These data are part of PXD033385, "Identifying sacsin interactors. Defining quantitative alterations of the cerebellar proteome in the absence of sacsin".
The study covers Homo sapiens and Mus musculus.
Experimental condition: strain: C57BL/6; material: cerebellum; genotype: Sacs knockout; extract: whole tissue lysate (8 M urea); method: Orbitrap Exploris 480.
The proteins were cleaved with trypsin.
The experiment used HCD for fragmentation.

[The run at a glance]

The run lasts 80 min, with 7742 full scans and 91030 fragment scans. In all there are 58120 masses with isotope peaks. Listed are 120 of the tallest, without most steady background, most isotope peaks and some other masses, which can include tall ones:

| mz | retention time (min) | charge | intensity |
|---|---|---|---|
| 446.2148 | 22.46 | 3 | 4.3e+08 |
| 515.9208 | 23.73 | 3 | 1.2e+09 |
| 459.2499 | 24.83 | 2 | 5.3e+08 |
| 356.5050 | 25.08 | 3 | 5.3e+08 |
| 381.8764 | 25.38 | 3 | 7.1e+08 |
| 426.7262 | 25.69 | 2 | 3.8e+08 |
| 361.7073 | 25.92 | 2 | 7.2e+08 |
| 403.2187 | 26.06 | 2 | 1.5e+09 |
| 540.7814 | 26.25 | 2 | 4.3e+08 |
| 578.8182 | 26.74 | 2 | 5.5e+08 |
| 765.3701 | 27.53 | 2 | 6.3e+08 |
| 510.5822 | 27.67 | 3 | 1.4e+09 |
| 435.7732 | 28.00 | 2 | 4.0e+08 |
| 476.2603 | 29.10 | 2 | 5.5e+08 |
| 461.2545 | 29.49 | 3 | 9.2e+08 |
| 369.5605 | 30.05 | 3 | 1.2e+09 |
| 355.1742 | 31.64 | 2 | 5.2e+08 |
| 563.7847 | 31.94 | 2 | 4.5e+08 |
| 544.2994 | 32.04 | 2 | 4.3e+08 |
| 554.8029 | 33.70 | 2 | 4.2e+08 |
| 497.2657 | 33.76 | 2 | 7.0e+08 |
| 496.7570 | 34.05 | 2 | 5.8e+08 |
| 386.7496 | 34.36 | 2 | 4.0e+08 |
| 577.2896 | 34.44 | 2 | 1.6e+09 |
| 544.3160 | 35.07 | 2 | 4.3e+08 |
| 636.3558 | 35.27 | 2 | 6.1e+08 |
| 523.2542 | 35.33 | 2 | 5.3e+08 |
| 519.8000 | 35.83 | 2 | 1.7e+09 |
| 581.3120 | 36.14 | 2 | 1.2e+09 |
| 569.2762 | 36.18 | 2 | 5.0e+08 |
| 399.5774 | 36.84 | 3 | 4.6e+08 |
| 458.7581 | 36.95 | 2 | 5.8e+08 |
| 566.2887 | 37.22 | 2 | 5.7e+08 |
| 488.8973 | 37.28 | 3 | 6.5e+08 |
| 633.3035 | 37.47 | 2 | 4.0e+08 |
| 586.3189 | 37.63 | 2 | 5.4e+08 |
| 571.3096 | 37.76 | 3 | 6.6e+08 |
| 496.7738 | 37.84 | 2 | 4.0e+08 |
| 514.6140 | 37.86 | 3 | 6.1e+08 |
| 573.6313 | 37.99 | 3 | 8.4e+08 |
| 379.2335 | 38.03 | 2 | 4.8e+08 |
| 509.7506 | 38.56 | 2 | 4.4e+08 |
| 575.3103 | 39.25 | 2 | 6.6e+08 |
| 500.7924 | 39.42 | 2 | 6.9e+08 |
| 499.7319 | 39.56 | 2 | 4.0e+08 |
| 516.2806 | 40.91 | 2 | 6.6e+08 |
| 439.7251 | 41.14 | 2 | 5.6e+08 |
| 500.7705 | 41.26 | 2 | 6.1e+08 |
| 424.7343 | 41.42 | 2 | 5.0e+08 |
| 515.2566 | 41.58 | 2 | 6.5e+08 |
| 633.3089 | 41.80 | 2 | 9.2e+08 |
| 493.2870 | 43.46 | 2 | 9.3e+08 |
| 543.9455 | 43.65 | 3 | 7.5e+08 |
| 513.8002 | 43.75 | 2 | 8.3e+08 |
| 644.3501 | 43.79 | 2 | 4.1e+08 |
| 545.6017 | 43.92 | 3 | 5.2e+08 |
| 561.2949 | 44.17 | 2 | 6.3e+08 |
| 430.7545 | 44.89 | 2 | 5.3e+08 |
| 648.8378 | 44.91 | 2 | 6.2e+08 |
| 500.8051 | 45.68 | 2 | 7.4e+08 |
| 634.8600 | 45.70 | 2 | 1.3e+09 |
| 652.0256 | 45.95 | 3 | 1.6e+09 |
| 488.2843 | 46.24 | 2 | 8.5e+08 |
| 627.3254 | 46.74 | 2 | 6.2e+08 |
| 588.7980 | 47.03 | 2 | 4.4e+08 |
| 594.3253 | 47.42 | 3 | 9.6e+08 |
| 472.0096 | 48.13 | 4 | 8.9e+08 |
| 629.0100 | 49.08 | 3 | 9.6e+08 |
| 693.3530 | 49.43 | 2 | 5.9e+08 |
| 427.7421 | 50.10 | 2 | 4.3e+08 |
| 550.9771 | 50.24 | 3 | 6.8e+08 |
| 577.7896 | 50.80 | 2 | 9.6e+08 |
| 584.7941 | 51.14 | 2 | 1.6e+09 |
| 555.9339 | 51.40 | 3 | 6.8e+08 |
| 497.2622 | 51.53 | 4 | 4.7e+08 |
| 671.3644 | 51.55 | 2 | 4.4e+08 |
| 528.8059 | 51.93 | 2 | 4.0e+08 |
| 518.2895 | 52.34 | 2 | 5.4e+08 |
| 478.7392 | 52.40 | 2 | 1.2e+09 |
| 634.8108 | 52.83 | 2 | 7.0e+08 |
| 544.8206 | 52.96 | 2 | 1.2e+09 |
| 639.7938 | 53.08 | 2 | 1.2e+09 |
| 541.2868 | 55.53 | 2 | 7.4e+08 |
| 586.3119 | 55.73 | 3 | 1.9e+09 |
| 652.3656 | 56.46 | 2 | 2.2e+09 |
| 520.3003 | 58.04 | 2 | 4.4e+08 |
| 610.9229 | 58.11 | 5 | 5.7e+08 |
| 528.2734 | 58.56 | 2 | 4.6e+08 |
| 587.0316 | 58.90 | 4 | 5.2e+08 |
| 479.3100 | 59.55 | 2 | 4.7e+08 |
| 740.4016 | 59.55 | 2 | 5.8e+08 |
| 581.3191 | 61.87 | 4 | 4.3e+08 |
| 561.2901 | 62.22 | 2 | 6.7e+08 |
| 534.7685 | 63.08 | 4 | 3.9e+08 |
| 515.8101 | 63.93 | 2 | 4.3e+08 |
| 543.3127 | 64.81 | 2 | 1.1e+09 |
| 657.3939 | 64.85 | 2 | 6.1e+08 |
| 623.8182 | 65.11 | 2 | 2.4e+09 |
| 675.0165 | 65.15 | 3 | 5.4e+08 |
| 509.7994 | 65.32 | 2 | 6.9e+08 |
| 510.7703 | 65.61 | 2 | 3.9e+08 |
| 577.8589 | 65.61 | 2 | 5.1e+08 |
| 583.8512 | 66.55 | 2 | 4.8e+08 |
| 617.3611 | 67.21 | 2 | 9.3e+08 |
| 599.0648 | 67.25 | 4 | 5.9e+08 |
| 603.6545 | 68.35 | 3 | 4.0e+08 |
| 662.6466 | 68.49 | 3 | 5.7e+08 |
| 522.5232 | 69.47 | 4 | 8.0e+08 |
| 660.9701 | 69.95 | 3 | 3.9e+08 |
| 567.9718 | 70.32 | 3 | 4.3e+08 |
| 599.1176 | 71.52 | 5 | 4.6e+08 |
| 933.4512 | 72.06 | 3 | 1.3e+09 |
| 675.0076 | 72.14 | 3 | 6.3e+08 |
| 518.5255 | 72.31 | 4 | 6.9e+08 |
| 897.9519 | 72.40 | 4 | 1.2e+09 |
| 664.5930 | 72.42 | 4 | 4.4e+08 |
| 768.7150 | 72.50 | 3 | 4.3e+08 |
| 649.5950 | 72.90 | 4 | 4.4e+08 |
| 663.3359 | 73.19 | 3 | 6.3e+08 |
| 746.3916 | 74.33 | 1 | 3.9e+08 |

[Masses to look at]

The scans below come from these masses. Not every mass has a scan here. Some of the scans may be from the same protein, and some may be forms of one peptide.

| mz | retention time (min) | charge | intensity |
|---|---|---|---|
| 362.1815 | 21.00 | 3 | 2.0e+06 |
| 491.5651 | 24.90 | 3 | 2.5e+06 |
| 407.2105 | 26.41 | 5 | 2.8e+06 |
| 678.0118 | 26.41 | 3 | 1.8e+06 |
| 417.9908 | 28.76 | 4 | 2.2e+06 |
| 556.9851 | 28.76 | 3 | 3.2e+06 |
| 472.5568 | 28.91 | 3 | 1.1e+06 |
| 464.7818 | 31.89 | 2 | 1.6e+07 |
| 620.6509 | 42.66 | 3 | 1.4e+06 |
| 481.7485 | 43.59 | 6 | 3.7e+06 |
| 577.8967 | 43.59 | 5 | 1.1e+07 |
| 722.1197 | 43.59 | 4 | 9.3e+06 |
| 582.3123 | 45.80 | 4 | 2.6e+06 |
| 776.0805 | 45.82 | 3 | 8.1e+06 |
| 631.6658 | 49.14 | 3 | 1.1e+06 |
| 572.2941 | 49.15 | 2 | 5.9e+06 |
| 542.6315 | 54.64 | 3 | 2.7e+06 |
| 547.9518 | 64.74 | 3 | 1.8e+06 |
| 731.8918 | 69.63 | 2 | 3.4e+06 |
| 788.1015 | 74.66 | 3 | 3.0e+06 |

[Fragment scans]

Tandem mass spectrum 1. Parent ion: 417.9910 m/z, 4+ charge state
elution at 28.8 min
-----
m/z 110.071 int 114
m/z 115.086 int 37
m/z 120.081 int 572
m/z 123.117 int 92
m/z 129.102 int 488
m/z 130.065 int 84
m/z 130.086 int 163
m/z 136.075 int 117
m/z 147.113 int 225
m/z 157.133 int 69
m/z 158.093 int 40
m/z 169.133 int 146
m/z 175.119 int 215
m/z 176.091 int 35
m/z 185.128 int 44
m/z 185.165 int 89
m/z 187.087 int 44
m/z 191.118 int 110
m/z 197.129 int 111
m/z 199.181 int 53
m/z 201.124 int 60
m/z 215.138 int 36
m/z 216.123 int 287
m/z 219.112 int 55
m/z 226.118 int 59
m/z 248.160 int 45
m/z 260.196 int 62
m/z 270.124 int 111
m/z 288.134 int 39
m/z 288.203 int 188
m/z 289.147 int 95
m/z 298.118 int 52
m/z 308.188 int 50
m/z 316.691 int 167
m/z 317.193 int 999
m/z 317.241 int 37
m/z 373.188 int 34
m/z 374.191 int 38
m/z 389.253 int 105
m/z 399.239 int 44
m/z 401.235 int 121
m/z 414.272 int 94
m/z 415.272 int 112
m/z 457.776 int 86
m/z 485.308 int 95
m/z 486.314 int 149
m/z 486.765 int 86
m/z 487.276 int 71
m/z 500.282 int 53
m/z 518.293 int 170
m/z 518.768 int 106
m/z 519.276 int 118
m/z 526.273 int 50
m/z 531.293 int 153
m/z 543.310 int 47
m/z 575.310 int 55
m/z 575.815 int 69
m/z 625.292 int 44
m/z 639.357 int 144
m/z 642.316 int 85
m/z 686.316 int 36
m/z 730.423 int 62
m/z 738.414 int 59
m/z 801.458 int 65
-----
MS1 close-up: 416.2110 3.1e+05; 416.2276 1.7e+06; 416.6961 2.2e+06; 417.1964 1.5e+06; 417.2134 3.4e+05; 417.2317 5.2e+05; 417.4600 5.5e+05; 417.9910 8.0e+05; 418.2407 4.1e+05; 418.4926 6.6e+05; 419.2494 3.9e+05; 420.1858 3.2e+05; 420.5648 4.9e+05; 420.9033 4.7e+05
Marked peaks: 147.113 -> y1 +K | 248.160 -> y2 +T | 531.293 -> y4 +PW | 730.423 -> y6 +AK | 801.458 -> y7 +A | 401.235 -> y7++ | 457.776 -> y8++ +L | 642.316 -> b5 | 129.102 -> y1-H2O | 130.086 -> y1-NH3 | 120.081 -> b2-H2O++ | 625.292 -> b5-NH3
Suggested sequence: KQQQEILAAKPWTK [very high, 99%]

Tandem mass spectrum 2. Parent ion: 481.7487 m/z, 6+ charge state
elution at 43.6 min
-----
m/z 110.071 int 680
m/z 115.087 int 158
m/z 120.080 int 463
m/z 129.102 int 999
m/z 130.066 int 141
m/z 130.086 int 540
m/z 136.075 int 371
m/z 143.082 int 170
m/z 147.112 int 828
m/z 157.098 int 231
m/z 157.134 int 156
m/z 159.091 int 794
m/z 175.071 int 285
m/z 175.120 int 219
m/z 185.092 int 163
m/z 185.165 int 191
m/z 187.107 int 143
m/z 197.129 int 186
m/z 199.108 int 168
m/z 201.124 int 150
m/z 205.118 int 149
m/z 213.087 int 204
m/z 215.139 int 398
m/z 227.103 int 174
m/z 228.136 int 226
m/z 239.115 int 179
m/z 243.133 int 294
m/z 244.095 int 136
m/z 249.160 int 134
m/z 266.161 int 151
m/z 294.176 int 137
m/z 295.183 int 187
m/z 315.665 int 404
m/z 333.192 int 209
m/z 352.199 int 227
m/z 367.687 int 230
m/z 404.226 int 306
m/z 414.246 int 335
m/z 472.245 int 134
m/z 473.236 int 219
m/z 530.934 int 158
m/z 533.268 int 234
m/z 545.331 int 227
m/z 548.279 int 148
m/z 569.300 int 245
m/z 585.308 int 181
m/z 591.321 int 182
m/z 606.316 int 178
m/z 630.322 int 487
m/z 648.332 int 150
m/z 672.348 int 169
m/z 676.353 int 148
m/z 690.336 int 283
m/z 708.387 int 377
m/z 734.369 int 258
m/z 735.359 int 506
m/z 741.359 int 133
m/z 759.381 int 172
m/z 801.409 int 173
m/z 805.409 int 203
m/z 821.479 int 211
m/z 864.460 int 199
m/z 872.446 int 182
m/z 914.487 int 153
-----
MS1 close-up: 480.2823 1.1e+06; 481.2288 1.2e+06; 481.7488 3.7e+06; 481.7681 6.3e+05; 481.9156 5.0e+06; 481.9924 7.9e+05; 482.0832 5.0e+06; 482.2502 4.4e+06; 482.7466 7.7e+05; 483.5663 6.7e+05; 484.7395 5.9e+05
Marked peaks: 147.112 -> y1 +K | 333.192 -> y2 +W | 404.226 -> y3 +A | 533.268 -> y4 +E | 630.322 -> y5 +P | 315.665 -> y5++ | 872.446 -> y7 +LE | 569.300 -> y9++ +HK | 243.133 -> b2 +IE | 129.102 -> y1-H2O | 130.086 -> y1-NH3 | 741.359 -> y6-H2O | 215.139 -> a2 | 110.071 -> H immonium | 159.091 -> W immonium
Suggested sequence: IETWHKPDLGTQENVHKLEPEAWK [high, 90%]

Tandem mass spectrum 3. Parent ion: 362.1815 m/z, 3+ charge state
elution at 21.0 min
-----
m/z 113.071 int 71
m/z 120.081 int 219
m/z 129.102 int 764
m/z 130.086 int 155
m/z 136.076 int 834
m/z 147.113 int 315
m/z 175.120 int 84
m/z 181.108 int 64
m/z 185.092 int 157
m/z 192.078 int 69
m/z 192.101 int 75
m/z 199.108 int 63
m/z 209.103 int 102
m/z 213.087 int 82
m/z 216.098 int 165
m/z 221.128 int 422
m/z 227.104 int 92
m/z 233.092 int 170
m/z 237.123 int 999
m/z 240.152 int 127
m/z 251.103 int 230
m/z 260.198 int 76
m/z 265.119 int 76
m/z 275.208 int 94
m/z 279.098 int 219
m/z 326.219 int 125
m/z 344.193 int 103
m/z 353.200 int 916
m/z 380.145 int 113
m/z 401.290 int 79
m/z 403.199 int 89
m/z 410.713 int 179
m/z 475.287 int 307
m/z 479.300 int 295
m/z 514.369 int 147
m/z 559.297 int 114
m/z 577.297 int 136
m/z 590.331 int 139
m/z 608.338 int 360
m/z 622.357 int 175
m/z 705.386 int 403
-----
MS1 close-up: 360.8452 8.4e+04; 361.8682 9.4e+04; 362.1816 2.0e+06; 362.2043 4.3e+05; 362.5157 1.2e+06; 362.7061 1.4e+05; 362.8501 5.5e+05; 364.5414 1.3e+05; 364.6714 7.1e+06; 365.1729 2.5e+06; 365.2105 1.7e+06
Marked peaks: 147.113 -> y1 +K | 275.208 -> y2 +K | 479.300 -> y4 +GF | 240.152 -> y4++ | 608.338 -> y5 +E | 705.386 -> y6 +P | 353.200 -> y6++ | 410.713 -> y7++ +D | 265.119 -> b2 +TY | 380.145 -> b3 +D | 129.102 -> y1-H2O | 130.086 -> y1-NH3 | 590.331 -> y5-H2O | 344.193 -> y6-H2O++ | 237.123 -> a2 | 185.092 -> int. DP-CO | 199.108 -> int. PE-CO | 213.087 -> int. DP | 227.104 -> int. PE | 251.103 -> int. YD-CO | 279.098 -> int. YD | 120.081 -> F immonium | 136.076 -> Y immonium
Suggested sequence: TYDPEGFKK [very high, 99%]

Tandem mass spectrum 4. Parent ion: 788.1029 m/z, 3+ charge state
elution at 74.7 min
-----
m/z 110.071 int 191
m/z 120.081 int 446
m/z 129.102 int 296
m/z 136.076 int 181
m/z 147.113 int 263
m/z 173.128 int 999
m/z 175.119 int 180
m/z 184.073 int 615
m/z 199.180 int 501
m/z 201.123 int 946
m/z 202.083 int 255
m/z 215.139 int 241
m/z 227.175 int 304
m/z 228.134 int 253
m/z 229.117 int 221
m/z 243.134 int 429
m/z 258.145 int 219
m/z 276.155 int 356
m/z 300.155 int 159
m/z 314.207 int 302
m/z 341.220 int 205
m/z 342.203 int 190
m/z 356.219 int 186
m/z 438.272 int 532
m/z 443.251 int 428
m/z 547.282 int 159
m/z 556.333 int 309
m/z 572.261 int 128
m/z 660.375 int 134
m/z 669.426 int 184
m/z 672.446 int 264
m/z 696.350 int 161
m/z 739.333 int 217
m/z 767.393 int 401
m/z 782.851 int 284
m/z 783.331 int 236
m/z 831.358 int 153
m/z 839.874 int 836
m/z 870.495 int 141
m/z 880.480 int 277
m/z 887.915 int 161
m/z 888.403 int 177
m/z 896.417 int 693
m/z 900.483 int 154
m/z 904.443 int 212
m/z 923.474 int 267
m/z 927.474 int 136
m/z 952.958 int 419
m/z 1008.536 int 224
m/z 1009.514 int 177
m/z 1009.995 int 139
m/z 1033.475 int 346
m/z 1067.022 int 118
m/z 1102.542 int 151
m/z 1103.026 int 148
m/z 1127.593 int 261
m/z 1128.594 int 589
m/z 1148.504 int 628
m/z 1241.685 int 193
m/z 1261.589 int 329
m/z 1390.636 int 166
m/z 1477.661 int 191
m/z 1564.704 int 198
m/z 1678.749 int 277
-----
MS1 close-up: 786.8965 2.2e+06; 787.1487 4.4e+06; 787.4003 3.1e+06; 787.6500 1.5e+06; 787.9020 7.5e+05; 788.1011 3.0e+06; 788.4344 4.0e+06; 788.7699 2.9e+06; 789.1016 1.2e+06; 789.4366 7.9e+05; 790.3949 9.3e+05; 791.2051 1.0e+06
Marked peaks: 147.113 -> y1 +K | 341.220 -> y3 +PP | 438.272 -> y4 +P | 696.350 -> y6 +EE | 767.393 -> y7 +A | 880.480 -> y8 +L | 1008.536 -> y9 +Q | 900.483 -> b9 | 1128.594 -> b11 +LD | 1241.685 -> b12 +L | 129.102 -> y1-H2O | 120.081 -> F immonium
Suggested sequence: FLGPDGSLLLDLLQLAEEPPPK [high, 90%]

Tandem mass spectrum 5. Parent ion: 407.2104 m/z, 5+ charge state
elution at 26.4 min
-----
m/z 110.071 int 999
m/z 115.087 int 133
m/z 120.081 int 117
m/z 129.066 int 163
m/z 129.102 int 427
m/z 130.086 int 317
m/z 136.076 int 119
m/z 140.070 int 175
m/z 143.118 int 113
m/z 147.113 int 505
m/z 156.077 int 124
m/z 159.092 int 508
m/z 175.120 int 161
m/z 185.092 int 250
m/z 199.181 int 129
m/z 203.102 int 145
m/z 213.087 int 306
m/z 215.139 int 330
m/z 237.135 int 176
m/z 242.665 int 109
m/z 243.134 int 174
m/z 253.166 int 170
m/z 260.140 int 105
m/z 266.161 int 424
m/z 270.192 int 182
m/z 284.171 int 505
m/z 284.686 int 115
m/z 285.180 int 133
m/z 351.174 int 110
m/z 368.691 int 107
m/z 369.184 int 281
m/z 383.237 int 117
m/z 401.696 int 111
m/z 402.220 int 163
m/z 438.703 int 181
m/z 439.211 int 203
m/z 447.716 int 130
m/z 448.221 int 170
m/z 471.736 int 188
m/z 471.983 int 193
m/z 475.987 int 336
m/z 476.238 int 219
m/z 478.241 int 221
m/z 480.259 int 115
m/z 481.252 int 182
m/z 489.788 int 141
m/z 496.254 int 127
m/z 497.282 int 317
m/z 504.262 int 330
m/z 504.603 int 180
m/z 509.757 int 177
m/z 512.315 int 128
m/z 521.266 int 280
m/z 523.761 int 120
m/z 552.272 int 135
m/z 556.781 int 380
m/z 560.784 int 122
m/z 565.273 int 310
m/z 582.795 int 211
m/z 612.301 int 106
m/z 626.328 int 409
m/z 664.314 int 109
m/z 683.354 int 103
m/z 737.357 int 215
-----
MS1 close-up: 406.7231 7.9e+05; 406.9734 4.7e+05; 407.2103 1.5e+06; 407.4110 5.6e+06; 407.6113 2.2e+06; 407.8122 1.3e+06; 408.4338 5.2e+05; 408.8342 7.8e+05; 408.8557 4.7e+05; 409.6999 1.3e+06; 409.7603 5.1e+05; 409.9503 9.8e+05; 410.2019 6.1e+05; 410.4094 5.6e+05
Marked peaks: 147.113 -> y1 +K | 284.171 -> y2 +H | 383.237 -> y3 +V | 497.282 -> y4 +N | 626.328 -> y5 +E | 683.354 -> y12++ | 243.134 -> b2 +IE | 560.784 -> b9++ | 129.102 -> y1-H2O | 130.086 -> y1-NH3 | 266.161 -> y2-H2O | 480.259 -> y4-NH3 | 737.357 -> y6-NH3 | 368.691 -> y6-H2O++ | 369.184 -> y6-NH3++ | 448.221 -> y8-NH3++ | 504.262 -> y9-H2O++ | 552.272 -> b9-NH3++ | 215.139 -> a2 | 185.092 -> int. PD-CO | 213.087 -> int. PD | 237.135 -> int. VH | 351.174 -> int. NVH | 478.241 -> int. HKPD | 612.301 -> int. PDLGTQ | 110.071 -> H immonium | 159.092 -> W immonium
Suggested sequence: IETWHKPDLGTQENVHK [very high, 99%]

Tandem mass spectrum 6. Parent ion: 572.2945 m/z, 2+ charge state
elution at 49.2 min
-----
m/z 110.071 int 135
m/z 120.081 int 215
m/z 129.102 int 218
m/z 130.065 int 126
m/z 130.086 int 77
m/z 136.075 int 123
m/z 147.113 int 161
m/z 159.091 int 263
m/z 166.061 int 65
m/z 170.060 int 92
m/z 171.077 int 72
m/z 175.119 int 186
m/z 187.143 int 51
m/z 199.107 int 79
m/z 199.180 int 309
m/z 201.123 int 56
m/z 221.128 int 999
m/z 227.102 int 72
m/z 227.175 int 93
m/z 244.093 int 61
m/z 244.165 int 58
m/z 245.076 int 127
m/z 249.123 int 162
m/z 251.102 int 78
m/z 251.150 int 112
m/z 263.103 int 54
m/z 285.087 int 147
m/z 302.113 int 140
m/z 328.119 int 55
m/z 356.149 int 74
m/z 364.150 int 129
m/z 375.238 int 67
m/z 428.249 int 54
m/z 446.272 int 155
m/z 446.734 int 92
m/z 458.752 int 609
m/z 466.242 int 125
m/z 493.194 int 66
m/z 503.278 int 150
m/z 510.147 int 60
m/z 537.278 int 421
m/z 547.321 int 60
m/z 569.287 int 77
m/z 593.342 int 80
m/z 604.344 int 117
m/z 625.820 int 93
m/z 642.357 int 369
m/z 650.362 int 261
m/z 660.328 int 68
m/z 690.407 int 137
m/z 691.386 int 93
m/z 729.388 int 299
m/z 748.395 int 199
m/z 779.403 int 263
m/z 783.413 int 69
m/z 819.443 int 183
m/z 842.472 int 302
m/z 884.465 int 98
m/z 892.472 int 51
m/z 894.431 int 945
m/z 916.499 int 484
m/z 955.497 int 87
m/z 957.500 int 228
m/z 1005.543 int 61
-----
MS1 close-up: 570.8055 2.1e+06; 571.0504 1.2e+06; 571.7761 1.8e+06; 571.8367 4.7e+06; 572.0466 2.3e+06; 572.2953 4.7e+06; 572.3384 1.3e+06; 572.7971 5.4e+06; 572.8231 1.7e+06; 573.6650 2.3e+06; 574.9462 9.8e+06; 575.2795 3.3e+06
Marked peaks: 175.119 -> y1 +R | 642.357 -> y5 | 729.388 -> y6 +S | 842.472 -> y7 +L | 957.500 -> y8 +D | 302.113 -> b2 +WD | 159.091 -> W immonium
Suggested sequence: WDLSPEQIR [very high, 99%]
Further peaks fit a co-eluting peptide: TFDEIASGFR/2 at m/z 571.78, with 249.123 -> b2 | 364.150 -> b3 | 466.242 -> y4 | 493.194 -> b4 | 537.278 -> y5 | 650.362 -> y6 | 779.403 -> y7 | 894.431 -> y8

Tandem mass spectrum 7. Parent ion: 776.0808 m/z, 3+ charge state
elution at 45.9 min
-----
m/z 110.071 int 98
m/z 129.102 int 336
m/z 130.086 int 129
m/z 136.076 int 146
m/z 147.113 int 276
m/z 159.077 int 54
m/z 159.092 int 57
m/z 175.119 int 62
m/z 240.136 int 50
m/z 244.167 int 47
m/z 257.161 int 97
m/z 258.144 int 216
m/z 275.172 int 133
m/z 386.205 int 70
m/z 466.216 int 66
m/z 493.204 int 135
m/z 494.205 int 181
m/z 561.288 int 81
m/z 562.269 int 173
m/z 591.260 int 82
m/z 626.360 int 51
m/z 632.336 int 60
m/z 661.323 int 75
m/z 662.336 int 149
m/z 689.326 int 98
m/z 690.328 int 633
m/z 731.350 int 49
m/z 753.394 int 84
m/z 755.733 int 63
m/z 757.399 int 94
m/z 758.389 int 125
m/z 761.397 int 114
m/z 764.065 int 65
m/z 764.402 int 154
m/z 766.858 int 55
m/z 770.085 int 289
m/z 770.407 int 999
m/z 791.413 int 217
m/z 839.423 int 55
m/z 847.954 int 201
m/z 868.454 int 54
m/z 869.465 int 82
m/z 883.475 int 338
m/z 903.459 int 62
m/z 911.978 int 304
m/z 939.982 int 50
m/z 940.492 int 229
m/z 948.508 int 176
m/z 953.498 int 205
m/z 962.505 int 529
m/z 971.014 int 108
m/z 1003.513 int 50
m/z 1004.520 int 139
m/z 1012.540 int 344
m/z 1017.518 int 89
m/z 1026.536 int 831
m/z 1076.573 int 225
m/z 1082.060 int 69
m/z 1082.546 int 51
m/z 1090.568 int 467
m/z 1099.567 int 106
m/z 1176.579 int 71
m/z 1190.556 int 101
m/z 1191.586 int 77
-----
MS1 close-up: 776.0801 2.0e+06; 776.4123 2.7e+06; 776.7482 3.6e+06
Marked peaks: 147.113 -> y1 +K | 275.172 -> y2 +Q | 561.288 -> y5 +GTQ | 632.336 -> y6 +A | 1003.513 -> y9 +EEL | 626.360 -> b5 | 868.454 -> b7 +NQ | 791.413 -> b12++ | 847.954 -> b13++ +L | 883.475 -> b14++ +A | 911.978 -> b15++ +G | 962.505 -> b16++ +T | 1026.536 -> b17++ +Q | 1090.568 -> b18++ +Q | 129.102 -> y1-H2O | 130.086 -> y1-NH3 | 257.161 -> y2-H2O | 258.144 -> y2-NH3 | 386.205 -> y3-NH3 | 1076.573 -> y18-H2O++ | 839.423 -> b13-NH3++ | 903.459 -> b15-NH3++ | 953.498 -> b16-H2O++ | 1017.518 -> b17-H2O++ | 1082.060 -> b18-NH3++ | 770.085 -> precursor-H2O+++ | 770.407 -> precursor-NH3+++ | 159.077 -> int. GT | 159.092 -> W immonium
Suggested sequence: RLVQENQWLREELAGTQQK [very high, 99%]

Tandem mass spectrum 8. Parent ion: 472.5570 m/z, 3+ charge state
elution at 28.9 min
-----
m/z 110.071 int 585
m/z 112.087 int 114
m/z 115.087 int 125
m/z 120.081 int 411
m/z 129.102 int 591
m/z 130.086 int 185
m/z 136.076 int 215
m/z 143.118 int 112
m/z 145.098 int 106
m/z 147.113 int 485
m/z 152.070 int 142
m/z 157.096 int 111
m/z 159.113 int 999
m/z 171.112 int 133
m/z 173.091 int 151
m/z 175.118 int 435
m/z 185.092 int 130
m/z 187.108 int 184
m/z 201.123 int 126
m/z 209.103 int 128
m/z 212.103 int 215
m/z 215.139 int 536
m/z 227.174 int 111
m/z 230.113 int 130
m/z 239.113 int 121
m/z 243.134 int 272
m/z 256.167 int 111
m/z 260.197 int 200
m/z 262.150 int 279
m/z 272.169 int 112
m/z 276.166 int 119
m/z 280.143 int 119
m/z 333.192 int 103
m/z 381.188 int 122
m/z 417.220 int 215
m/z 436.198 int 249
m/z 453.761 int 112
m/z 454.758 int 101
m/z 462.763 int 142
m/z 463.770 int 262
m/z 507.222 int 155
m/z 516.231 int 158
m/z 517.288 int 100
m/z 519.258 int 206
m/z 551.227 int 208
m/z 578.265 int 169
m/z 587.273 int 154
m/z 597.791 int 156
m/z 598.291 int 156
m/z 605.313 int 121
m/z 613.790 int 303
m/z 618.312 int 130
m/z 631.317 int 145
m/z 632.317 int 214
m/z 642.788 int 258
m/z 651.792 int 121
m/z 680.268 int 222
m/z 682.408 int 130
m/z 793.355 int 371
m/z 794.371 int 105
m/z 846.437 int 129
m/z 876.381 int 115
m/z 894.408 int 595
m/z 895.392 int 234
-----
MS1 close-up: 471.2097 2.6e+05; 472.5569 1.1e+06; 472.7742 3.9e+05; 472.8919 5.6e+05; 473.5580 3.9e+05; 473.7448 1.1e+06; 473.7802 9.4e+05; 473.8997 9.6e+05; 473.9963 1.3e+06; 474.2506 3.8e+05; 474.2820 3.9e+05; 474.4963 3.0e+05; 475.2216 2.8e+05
Marked peaks: 175.118 -> y1 +R | 262.150 -> y2 +S | 333.192 -> y3 +A | 436.198 -> y4 +C | 551.227 -> y5 +D | 680.268 -> y6 +E | 793.355 -> y7 +L | 894.408 -> y8 +T | 516.231 -> y9++ +H | 587.273 -> y11++ +AA | 651.792 -> y12++ +E | 243.134 -> b2 +LE | 876.381 -> y8-H2O | 507.222 -> y9-H2O++ | 578.265 -> y11-H2O++ | 642.788 -> y12-H2O++ | 605.313 -> b6-H2O | 215.139 -> a2 | 280.143 -> int. AAH | 381.188 -> int. AAHT | 110.071 -> H immonium | 112.087 -> R-NH3 immonium
Suggested sequence: LEAAHTLEDCASR [very high, 99%]

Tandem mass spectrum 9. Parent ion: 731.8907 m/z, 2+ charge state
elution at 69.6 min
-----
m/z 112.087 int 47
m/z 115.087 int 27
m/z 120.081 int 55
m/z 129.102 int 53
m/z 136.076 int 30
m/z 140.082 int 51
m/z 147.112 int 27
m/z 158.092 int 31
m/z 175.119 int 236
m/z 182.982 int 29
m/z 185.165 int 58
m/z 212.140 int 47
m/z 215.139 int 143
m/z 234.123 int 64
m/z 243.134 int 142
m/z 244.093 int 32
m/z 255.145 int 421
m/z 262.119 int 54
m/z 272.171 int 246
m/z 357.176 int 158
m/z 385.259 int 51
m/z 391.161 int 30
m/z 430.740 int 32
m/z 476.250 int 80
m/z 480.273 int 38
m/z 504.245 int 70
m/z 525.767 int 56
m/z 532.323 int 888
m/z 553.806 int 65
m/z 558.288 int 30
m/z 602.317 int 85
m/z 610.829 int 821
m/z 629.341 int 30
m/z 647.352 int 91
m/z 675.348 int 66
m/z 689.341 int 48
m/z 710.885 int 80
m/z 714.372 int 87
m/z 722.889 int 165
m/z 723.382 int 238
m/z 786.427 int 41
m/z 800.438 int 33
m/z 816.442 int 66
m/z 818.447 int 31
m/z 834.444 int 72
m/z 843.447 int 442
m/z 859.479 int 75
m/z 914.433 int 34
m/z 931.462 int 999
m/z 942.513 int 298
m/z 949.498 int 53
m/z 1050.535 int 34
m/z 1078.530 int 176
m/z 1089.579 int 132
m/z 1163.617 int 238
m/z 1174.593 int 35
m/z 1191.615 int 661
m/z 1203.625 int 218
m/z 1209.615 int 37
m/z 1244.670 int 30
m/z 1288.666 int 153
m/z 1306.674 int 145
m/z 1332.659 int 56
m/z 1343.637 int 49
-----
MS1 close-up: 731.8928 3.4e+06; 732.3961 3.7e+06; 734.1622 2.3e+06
Marked peaks: 175.119 -> y1 +R | 272.171 -> y2 +P | 385.259 -> y3 +L | 532.323 -> y4 +F | 647.352 -> y5 +D | 430.740 -> y7++ +GR | 480.273 -> y8++ +V | 553.806 -> y9++ +F | 610.829 -> y10++ +N | 675.348 -> y11++ +E | 243.134 -> b2 +LE | 357.176 -> b3 +N | 504.245 -> b4 +F | 816.442 -> b7 +VGR | 931.462 -> b8 +D | 1078.530 -> b9 +F | 1191.615 -> b10 +L | 1288.666 -> b11 +P | 158.092 -> y1-NH3 | 255.145 -> y2-NH3 | 629.341 -> y5-H2O | 786.427 -> y6-NH3 | 843.447 -> y7-NH3 | 942.513 -> y8-NH3 | 1089.579 -> y9-NH3 | 1203.625 -> y10-NH3 | 602.317 -> y10-NH3++ | 1332.659 -> y11-NH3 | 914.433 -> b8-NH3 | 1174.593 -> b10-NH3 | 215.139 -> a2 | 476.250 -> a4 | 1050.535 -> a9 | 1163.617 -> a10 | 722.889 -> precursor-H2O++ | 723.382 -> precursor-NH3++ | 234.123 -> int. NF-CO | 244.093 -> int. EN | 262.119 -> int. NF | 391.161 -> int. ENF | 112.087 -> R-NH3 immonium | 120.081 -> F immonium
Suggested sequence: LENFVGRDFLPR [very high, 99%]

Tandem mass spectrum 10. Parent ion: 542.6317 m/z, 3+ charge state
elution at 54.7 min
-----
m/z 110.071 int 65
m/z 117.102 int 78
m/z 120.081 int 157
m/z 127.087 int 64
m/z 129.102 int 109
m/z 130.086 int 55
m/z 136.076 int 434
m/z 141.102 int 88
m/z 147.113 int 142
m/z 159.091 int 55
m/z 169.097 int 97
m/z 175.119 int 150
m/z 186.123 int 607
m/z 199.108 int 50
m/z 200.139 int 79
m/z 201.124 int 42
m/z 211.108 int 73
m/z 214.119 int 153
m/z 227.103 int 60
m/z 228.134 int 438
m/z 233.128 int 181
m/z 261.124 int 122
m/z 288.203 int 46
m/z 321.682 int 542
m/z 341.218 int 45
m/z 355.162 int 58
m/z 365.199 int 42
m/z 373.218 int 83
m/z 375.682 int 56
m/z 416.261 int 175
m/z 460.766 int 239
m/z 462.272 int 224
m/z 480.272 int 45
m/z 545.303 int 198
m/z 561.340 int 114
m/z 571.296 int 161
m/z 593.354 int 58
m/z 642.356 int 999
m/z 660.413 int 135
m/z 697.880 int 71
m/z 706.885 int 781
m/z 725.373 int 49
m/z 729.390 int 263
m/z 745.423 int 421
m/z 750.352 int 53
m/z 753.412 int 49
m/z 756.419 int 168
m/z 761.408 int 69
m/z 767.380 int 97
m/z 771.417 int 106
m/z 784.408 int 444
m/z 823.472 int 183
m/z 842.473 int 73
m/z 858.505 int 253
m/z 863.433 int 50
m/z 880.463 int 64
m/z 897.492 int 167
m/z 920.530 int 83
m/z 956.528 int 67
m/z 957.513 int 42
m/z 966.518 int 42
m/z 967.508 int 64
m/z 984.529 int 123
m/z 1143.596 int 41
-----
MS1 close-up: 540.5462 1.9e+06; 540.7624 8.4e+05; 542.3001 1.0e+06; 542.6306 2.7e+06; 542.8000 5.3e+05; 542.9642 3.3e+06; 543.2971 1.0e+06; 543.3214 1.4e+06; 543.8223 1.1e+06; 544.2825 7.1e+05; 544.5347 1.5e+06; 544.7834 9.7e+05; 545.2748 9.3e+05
Against scan 6, this peptide measures about 482.30 Da heavier. The peaks in common include that scan's y1, y5, y6 and y7. Moved by the same mass: that scan's b2 to 784.408 (b6 here).
Marked peaks: 175.119 -> y1 +R | 288.203 -> y2 +I | 416.261 -> y3 +Q | 545.303 -> y4 +E | 642.356 -> y5 +P | 321.682 -> y5++ | 729.390 -> y6 +S | 365.199 -> y6++ | 842.473 -> y7 +L | 706.885 -> y11++ | 756.419 -> y12++ +V | 214.119 -> b2 +NV | 784.408 -> b6 | 897.492 -> b7 +L | 984.529 -> b8 +S | 697.880 -> y11-H2O++ | 767.380 -> b6-NH3 | 880.463 -> b7-NH3 | 966.518 -> b8-H2O | 967.508 -> b8-NH3 | 186.123 -> a2 | 956.528 -> a8 | 199.108 -> int. PE-CO | 201.124 -> int. LS | 227.103 -> int. PE | 355.162 -> int. PEQ | 571.296 -> int. LRWD | 159.091 -> W immonium
Suggested sequence: NVLRWDLSPEQIR [very high, 99%]

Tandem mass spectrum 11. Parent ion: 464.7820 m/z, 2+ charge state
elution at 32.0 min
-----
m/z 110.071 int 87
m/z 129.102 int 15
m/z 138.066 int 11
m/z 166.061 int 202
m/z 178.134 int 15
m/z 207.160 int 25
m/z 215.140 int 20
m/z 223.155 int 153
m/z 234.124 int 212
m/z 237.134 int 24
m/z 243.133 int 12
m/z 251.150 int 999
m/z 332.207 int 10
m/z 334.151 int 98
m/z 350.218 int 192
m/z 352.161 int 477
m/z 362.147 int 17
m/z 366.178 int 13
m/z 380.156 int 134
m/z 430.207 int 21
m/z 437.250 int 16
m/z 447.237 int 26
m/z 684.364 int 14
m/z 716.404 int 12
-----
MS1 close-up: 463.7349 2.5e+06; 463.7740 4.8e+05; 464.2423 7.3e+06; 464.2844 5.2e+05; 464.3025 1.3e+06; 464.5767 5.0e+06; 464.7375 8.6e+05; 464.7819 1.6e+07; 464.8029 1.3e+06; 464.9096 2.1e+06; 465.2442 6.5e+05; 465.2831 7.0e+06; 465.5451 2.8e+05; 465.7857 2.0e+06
Marked peaks: no assignments
Suggested sequence: unidentified

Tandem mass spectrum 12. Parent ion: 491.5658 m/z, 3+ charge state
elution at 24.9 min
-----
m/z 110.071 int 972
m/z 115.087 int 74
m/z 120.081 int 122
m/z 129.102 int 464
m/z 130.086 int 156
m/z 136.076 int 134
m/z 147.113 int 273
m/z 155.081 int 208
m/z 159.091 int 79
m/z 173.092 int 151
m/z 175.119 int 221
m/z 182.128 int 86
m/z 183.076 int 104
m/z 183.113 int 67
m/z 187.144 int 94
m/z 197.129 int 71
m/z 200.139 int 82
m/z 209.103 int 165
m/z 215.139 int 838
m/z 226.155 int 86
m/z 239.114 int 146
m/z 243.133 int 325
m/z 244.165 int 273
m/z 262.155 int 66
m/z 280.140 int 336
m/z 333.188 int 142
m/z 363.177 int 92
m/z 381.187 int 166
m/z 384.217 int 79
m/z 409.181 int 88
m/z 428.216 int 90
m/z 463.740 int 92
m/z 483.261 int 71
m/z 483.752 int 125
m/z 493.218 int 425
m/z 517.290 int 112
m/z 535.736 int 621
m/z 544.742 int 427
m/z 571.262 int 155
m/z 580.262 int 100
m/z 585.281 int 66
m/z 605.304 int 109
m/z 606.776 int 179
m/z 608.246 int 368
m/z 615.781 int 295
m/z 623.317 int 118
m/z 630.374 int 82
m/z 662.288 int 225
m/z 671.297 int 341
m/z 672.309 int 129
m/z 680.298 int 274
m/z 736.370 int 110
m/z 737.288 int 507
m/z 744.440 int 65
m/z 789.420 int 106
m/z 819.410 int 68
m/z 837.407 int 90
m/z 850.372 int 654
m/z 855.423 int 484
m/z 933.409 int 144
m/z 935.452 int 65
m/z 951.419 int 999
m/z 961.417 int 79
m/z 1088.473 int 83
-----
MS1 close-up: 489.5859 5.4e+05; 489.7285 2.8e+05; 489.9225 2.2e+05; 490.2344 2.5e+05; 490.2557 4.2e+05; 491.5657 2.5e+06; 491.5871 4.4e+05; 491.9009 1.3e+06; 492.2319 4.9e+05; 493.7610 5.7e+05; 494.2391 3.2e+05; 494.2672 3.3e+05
Relative to scan 8, this peptide measures about 57.03 Da heavier. Recurring here: that scan's b2, y1, y2 and y3. Shifted by that mass: scan 8's y4 to 493.218, y5 to 608.246, y6 to 737.288, y7 to 850.372, y8 to 951.419.
Marked peaks: 175.119 -> y1 +R | 262.155 -> y2 +S | 333.188 -> y3 +A | 493.218 -> y4 +C[Carbamidomethyl] | 608.246 -> y5 +D | 737.288 -> y6 +E | 850.372 -> y7 +L | 951.419 -> y8 +T | 1088.473 -> y9 +H | 544.742 -> y9++ | 580.262 -> y10++ +A | 615.781 -> y11++ +A | 680.298 -> y12++ +E | 243.133 -> b2 +LE | 623.317 -> b6 | 933.409 -> y8-H2O | 535.736 -> y9-H2O++ | 571.262 -> y10-H2O++ | 606.776 -> y11-H2O++ | 671.297 -> y12-H2O++ | 605.304 -> b6-H2O | 215.139 -> a2 | 209.103 -> int. AH | 239.114 -> int. HT | 280.140 -> int. AAH | 381.187 -> int. AAHT | 409.181 -> int. EAAH | 110.071 -> H immonium
Suggested sequence: LEAAHTLEDC[Carbamidomethyl]ASR [very high, 99%]

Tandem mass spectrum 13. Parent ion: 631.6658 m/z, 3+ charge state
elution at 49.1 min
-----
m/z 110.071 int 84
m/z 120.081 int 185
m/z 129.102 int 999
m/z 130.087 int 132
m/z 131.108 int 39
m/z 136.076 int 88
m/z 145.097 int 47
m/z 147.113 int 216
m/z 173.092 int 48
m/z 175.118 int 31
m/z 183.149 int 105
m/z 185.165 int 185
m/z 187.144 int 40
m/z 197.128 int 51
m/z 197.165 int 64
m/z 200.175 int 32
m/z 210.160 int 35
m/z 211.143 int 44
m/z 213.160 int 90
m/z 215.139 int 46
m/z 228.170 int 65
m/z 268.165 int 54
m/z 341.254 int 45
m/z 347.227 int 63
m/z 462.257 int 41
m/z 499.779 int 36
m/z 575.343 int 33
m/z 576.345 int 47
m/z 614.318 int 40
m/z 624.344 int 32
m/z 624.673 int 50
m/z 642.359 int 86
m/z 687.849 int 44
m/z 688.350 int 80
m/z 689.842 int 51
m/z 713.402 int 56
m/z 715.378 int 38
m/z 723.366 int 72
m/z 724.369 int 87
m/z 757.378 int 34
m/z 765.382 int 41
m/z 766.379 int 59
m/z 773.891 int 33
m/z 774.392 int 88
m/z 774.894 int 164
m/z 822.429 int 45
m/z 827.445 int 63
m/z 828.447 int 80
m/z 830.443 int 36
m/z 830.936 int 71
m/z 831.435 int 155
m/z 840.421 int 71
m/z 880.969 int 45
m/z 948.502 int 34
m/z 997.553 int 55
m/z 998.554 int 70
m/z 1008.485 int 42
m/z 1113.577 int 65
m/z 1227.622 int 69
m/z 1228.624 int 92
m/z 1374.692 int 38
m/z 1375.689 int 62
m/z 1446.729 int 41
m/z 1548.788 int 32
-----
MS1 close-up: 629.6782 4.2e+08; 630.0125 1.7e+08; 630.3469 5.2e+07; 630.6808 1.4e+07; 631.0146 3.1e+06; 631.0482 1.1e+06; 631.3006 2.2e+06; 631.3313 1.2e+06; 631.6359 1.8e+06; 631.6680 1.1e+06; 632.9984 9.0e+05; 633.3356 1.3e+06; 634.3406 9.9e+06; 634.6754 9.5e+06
Marked peaks: no assignments
Suggested sequence: unidentified

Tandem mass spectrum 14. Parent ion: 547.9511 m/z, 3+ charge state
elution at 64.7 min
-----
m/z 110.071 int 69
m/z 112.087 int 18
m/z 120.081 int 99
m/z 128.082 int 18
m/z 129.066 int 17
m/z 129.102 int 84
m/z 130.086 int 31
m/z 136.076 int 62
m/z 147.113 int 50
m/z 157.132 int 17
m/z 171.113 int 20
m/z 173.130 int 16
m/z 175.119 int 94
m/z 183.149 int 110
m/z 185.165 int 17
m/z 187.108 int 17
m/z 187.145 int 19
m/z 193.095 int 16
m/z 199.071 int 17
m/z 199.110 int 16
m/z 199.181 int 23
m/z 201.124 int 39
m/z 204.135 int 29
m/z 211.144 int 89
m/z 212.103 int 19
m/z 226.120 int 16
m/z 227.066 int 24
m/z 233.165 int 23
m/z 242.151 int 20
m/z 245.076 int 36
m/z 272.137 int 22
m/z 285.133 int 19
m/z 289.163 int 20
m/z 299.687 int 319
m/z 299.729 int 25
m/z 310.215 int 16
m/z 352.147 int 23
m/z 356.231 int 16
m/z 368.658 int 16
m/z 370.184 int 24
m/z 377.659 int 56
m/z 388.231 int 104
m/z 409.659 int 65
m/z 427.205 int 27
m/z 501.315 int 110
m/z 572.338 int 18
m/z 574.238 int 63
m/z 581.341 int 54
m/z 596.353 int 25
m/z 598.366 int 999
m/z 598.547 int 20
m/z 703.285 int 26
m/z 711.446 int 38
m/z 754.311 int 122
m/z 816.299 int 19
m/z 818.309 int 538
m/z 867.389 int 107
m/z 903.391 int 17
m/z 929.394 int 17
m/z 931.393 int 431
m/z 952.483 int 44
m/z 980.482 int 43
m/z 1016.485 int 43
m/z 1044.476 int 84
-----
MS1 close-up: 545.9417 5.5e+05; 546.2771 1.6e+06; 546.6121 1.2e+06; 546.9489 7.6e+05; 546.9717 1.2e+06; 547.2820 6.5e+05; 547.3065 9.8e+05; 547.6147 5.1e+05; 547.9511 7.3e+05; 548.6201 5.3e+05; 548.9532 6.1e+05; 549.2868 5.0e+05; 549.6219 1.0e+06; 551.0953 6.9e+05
Marked peaks: 175.119 -> y1 +R | 289.163 -> y2 +N | 388.231 -> y3 +V | 501.315 -> y4 +L | 598.366 -> y5 +P | 299.687 -> y5++ | 711.446 -> y6 +I | 356.231 -> y6++ | 370.184 -> b3 +[Acetyl]-GNR | 427.205 -> b4 +G | 574.238 -> b5 +M[Oxidation] | 703.285 -> b6 +E | 352.147 -> b6++ | 818.309 -> b7 +D | 409.659 -> b7++ | 931.393 -> b8 +L | 1044.476 -> b9 +I | 272.137 -> y2-NH3 | 581.341 -> y5-NH3 | 754.311 -> b7-CH4SO | 980.482 -> b9-CH4SO | 1016.485 -> a9 | 183.149 -> int. IP-CO | 211.144 -> int. IP | 227.066 -> int. ED-H2O | 245.076 -> int. ED | 310.215 -> int. PLV | 112.087 -> R-NH3 immonium
Suggested sequence: [Acetyl]-GNRGM[Oxidation]EDLIPLVNR [very high, 99%]

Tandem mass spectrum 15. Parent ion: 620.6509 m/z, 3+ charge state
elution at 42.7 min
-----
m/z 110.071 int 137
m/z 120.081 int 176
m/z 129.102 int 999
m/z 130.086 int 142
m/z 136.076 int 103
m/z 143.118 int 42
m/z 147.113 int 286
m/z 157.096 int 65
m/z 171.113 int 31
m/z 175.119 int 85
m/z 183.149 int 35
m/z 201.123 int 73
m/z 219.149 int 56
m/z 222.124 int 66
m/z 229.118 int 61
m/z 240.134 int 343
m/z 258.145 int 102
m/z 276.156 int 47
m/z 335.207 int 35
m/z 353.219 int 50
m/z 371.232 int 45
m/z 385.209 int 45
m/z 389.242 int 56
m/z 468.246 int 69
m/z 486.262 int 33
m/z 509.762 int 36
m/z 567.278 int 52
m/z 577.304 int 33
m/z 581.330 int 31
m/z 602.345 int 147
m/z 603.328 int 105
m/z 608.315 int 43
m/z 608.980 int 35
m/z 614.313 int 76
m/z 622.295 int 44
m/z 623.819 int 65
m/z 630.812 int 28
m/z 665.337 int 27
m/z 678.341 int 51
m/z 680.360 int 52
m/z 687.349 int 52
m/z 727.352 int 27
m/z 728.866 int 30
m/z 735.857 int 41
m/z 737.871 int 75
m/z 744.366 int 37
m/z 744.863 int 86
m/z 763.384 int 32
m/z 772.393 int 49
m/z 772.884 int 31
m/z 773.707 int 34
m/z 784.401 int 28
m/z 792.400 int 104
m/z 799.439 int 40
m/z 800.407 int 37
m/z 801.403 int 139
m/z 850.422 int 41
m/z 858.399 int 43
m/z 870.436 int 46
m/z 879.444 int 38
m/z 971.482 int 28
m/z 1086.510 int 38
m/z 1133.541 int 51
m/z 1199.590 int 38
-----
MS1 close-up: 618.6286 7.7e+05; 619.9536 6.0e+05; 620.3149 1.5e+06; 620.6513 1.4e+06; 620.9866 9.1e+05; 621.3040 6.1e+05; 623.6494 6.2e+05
Marked peaks: 147.113 -> y1 +K | 1133.541 -> y10 | 567.278 -> y10++ | 623.819 -> y11++ +L | 258.145 -> b2 +KE | 371.232 -> b3 +L | 614.313 -> b5 +QD | 129.102 -> y1-H2O | 130.086 -> y1-NH3 | 240.134 -> b2-H2O | 353.219 -> b3-H2O
Suggested sequence: KELQDLEQMLEGALDK [high, 90%]

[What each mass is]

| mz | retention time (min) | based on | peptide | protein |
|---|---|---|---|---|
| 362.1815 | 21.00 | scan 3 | TYDPEGFKK | Nudt10 (or a close relative) |
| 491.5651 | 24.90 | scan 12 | LEAAHTLEDC[Carbamidomethyl]ASR | Klc2 |
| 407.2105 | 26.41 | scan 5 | IETWHKPDLGTQENVHK | Pitpna |
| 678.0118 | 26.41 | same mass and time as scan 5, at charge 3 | IETWHKPDLGTQENVHK | Pitpna |
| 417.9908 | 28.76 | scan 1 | KQQQEILAAKPWTK | Cops5 |
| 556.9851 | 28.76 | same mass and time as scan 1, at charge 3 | KQQQEILAAKPWTK | Cops5 |
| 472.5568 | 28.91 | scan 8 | LEAAHTLEDCASR | Klc2 |
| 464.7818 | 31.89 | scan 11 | unknown | - |
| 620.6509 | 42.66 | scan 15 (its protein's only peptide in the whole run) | KELQDLEQMLEGALDK | Gsdma2 (rests on one peptide) |
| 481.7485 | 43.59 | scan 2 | IETWHKPDLGTQENVHKLEPEAWK | Pitpna |
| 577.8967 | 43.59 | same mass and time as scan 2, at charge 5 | IETWHKPDLGTQENVHKLEPEAWK | Pitpna |
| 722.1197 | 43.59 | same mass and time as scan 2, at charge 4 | IETWHKPDLGTQENVHKLEPEAWK | Pitpna |
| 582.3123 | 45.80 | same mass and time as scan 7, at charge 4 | RLVQENQWLREELAGTQQK | Klc2 |
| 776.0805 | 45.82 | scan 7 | RLVQENQWLREELAGTQQK | Klc2 |
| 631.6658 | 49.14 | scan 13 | unknown | - |
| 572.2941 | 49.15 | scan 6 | WDLSPEQIR | Nln |
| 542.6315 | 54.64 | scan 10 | NVLRWDLSPEQIR | Nln |
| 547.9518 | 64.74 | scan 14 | [Acetyl]-GNRGM[Oxidation]EDLIPLVNR | Dnm1 |
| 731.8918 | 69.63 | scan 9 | LENFVGRDFLPR | Dnm1 (or a close relative) |
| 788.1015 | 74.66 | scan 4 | FLGPDGSLLLDLLQLAEEPPPK | Naprt |

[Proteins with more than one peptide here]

- Scans 2 and 5: 2 peptides of Phosphatidylinositol transfer protein alpha isoform (Pitpna, P53810). These scans cover residues 112-135 of its 271 residues.
- Scans 6 and 10: 2 peptides of Neurolysin, mitochondrial (Nln, Q91YP2). These scans cover residues 46-58 of its 704 residues.
- Scans 7, 8 and 12: 2 peptides of Kinesin light chain 2 (Klc2, O88448). These scans cover residues 101-119 and 463-475 of its 599 residues.
- Scans 9 and 14: 2 peptides of Dynamin-1 (Dnm1, P39053). These scans cover residues 2-15 and 48-59 of its 867 residues. 1 of the peptides could also come from a close relative.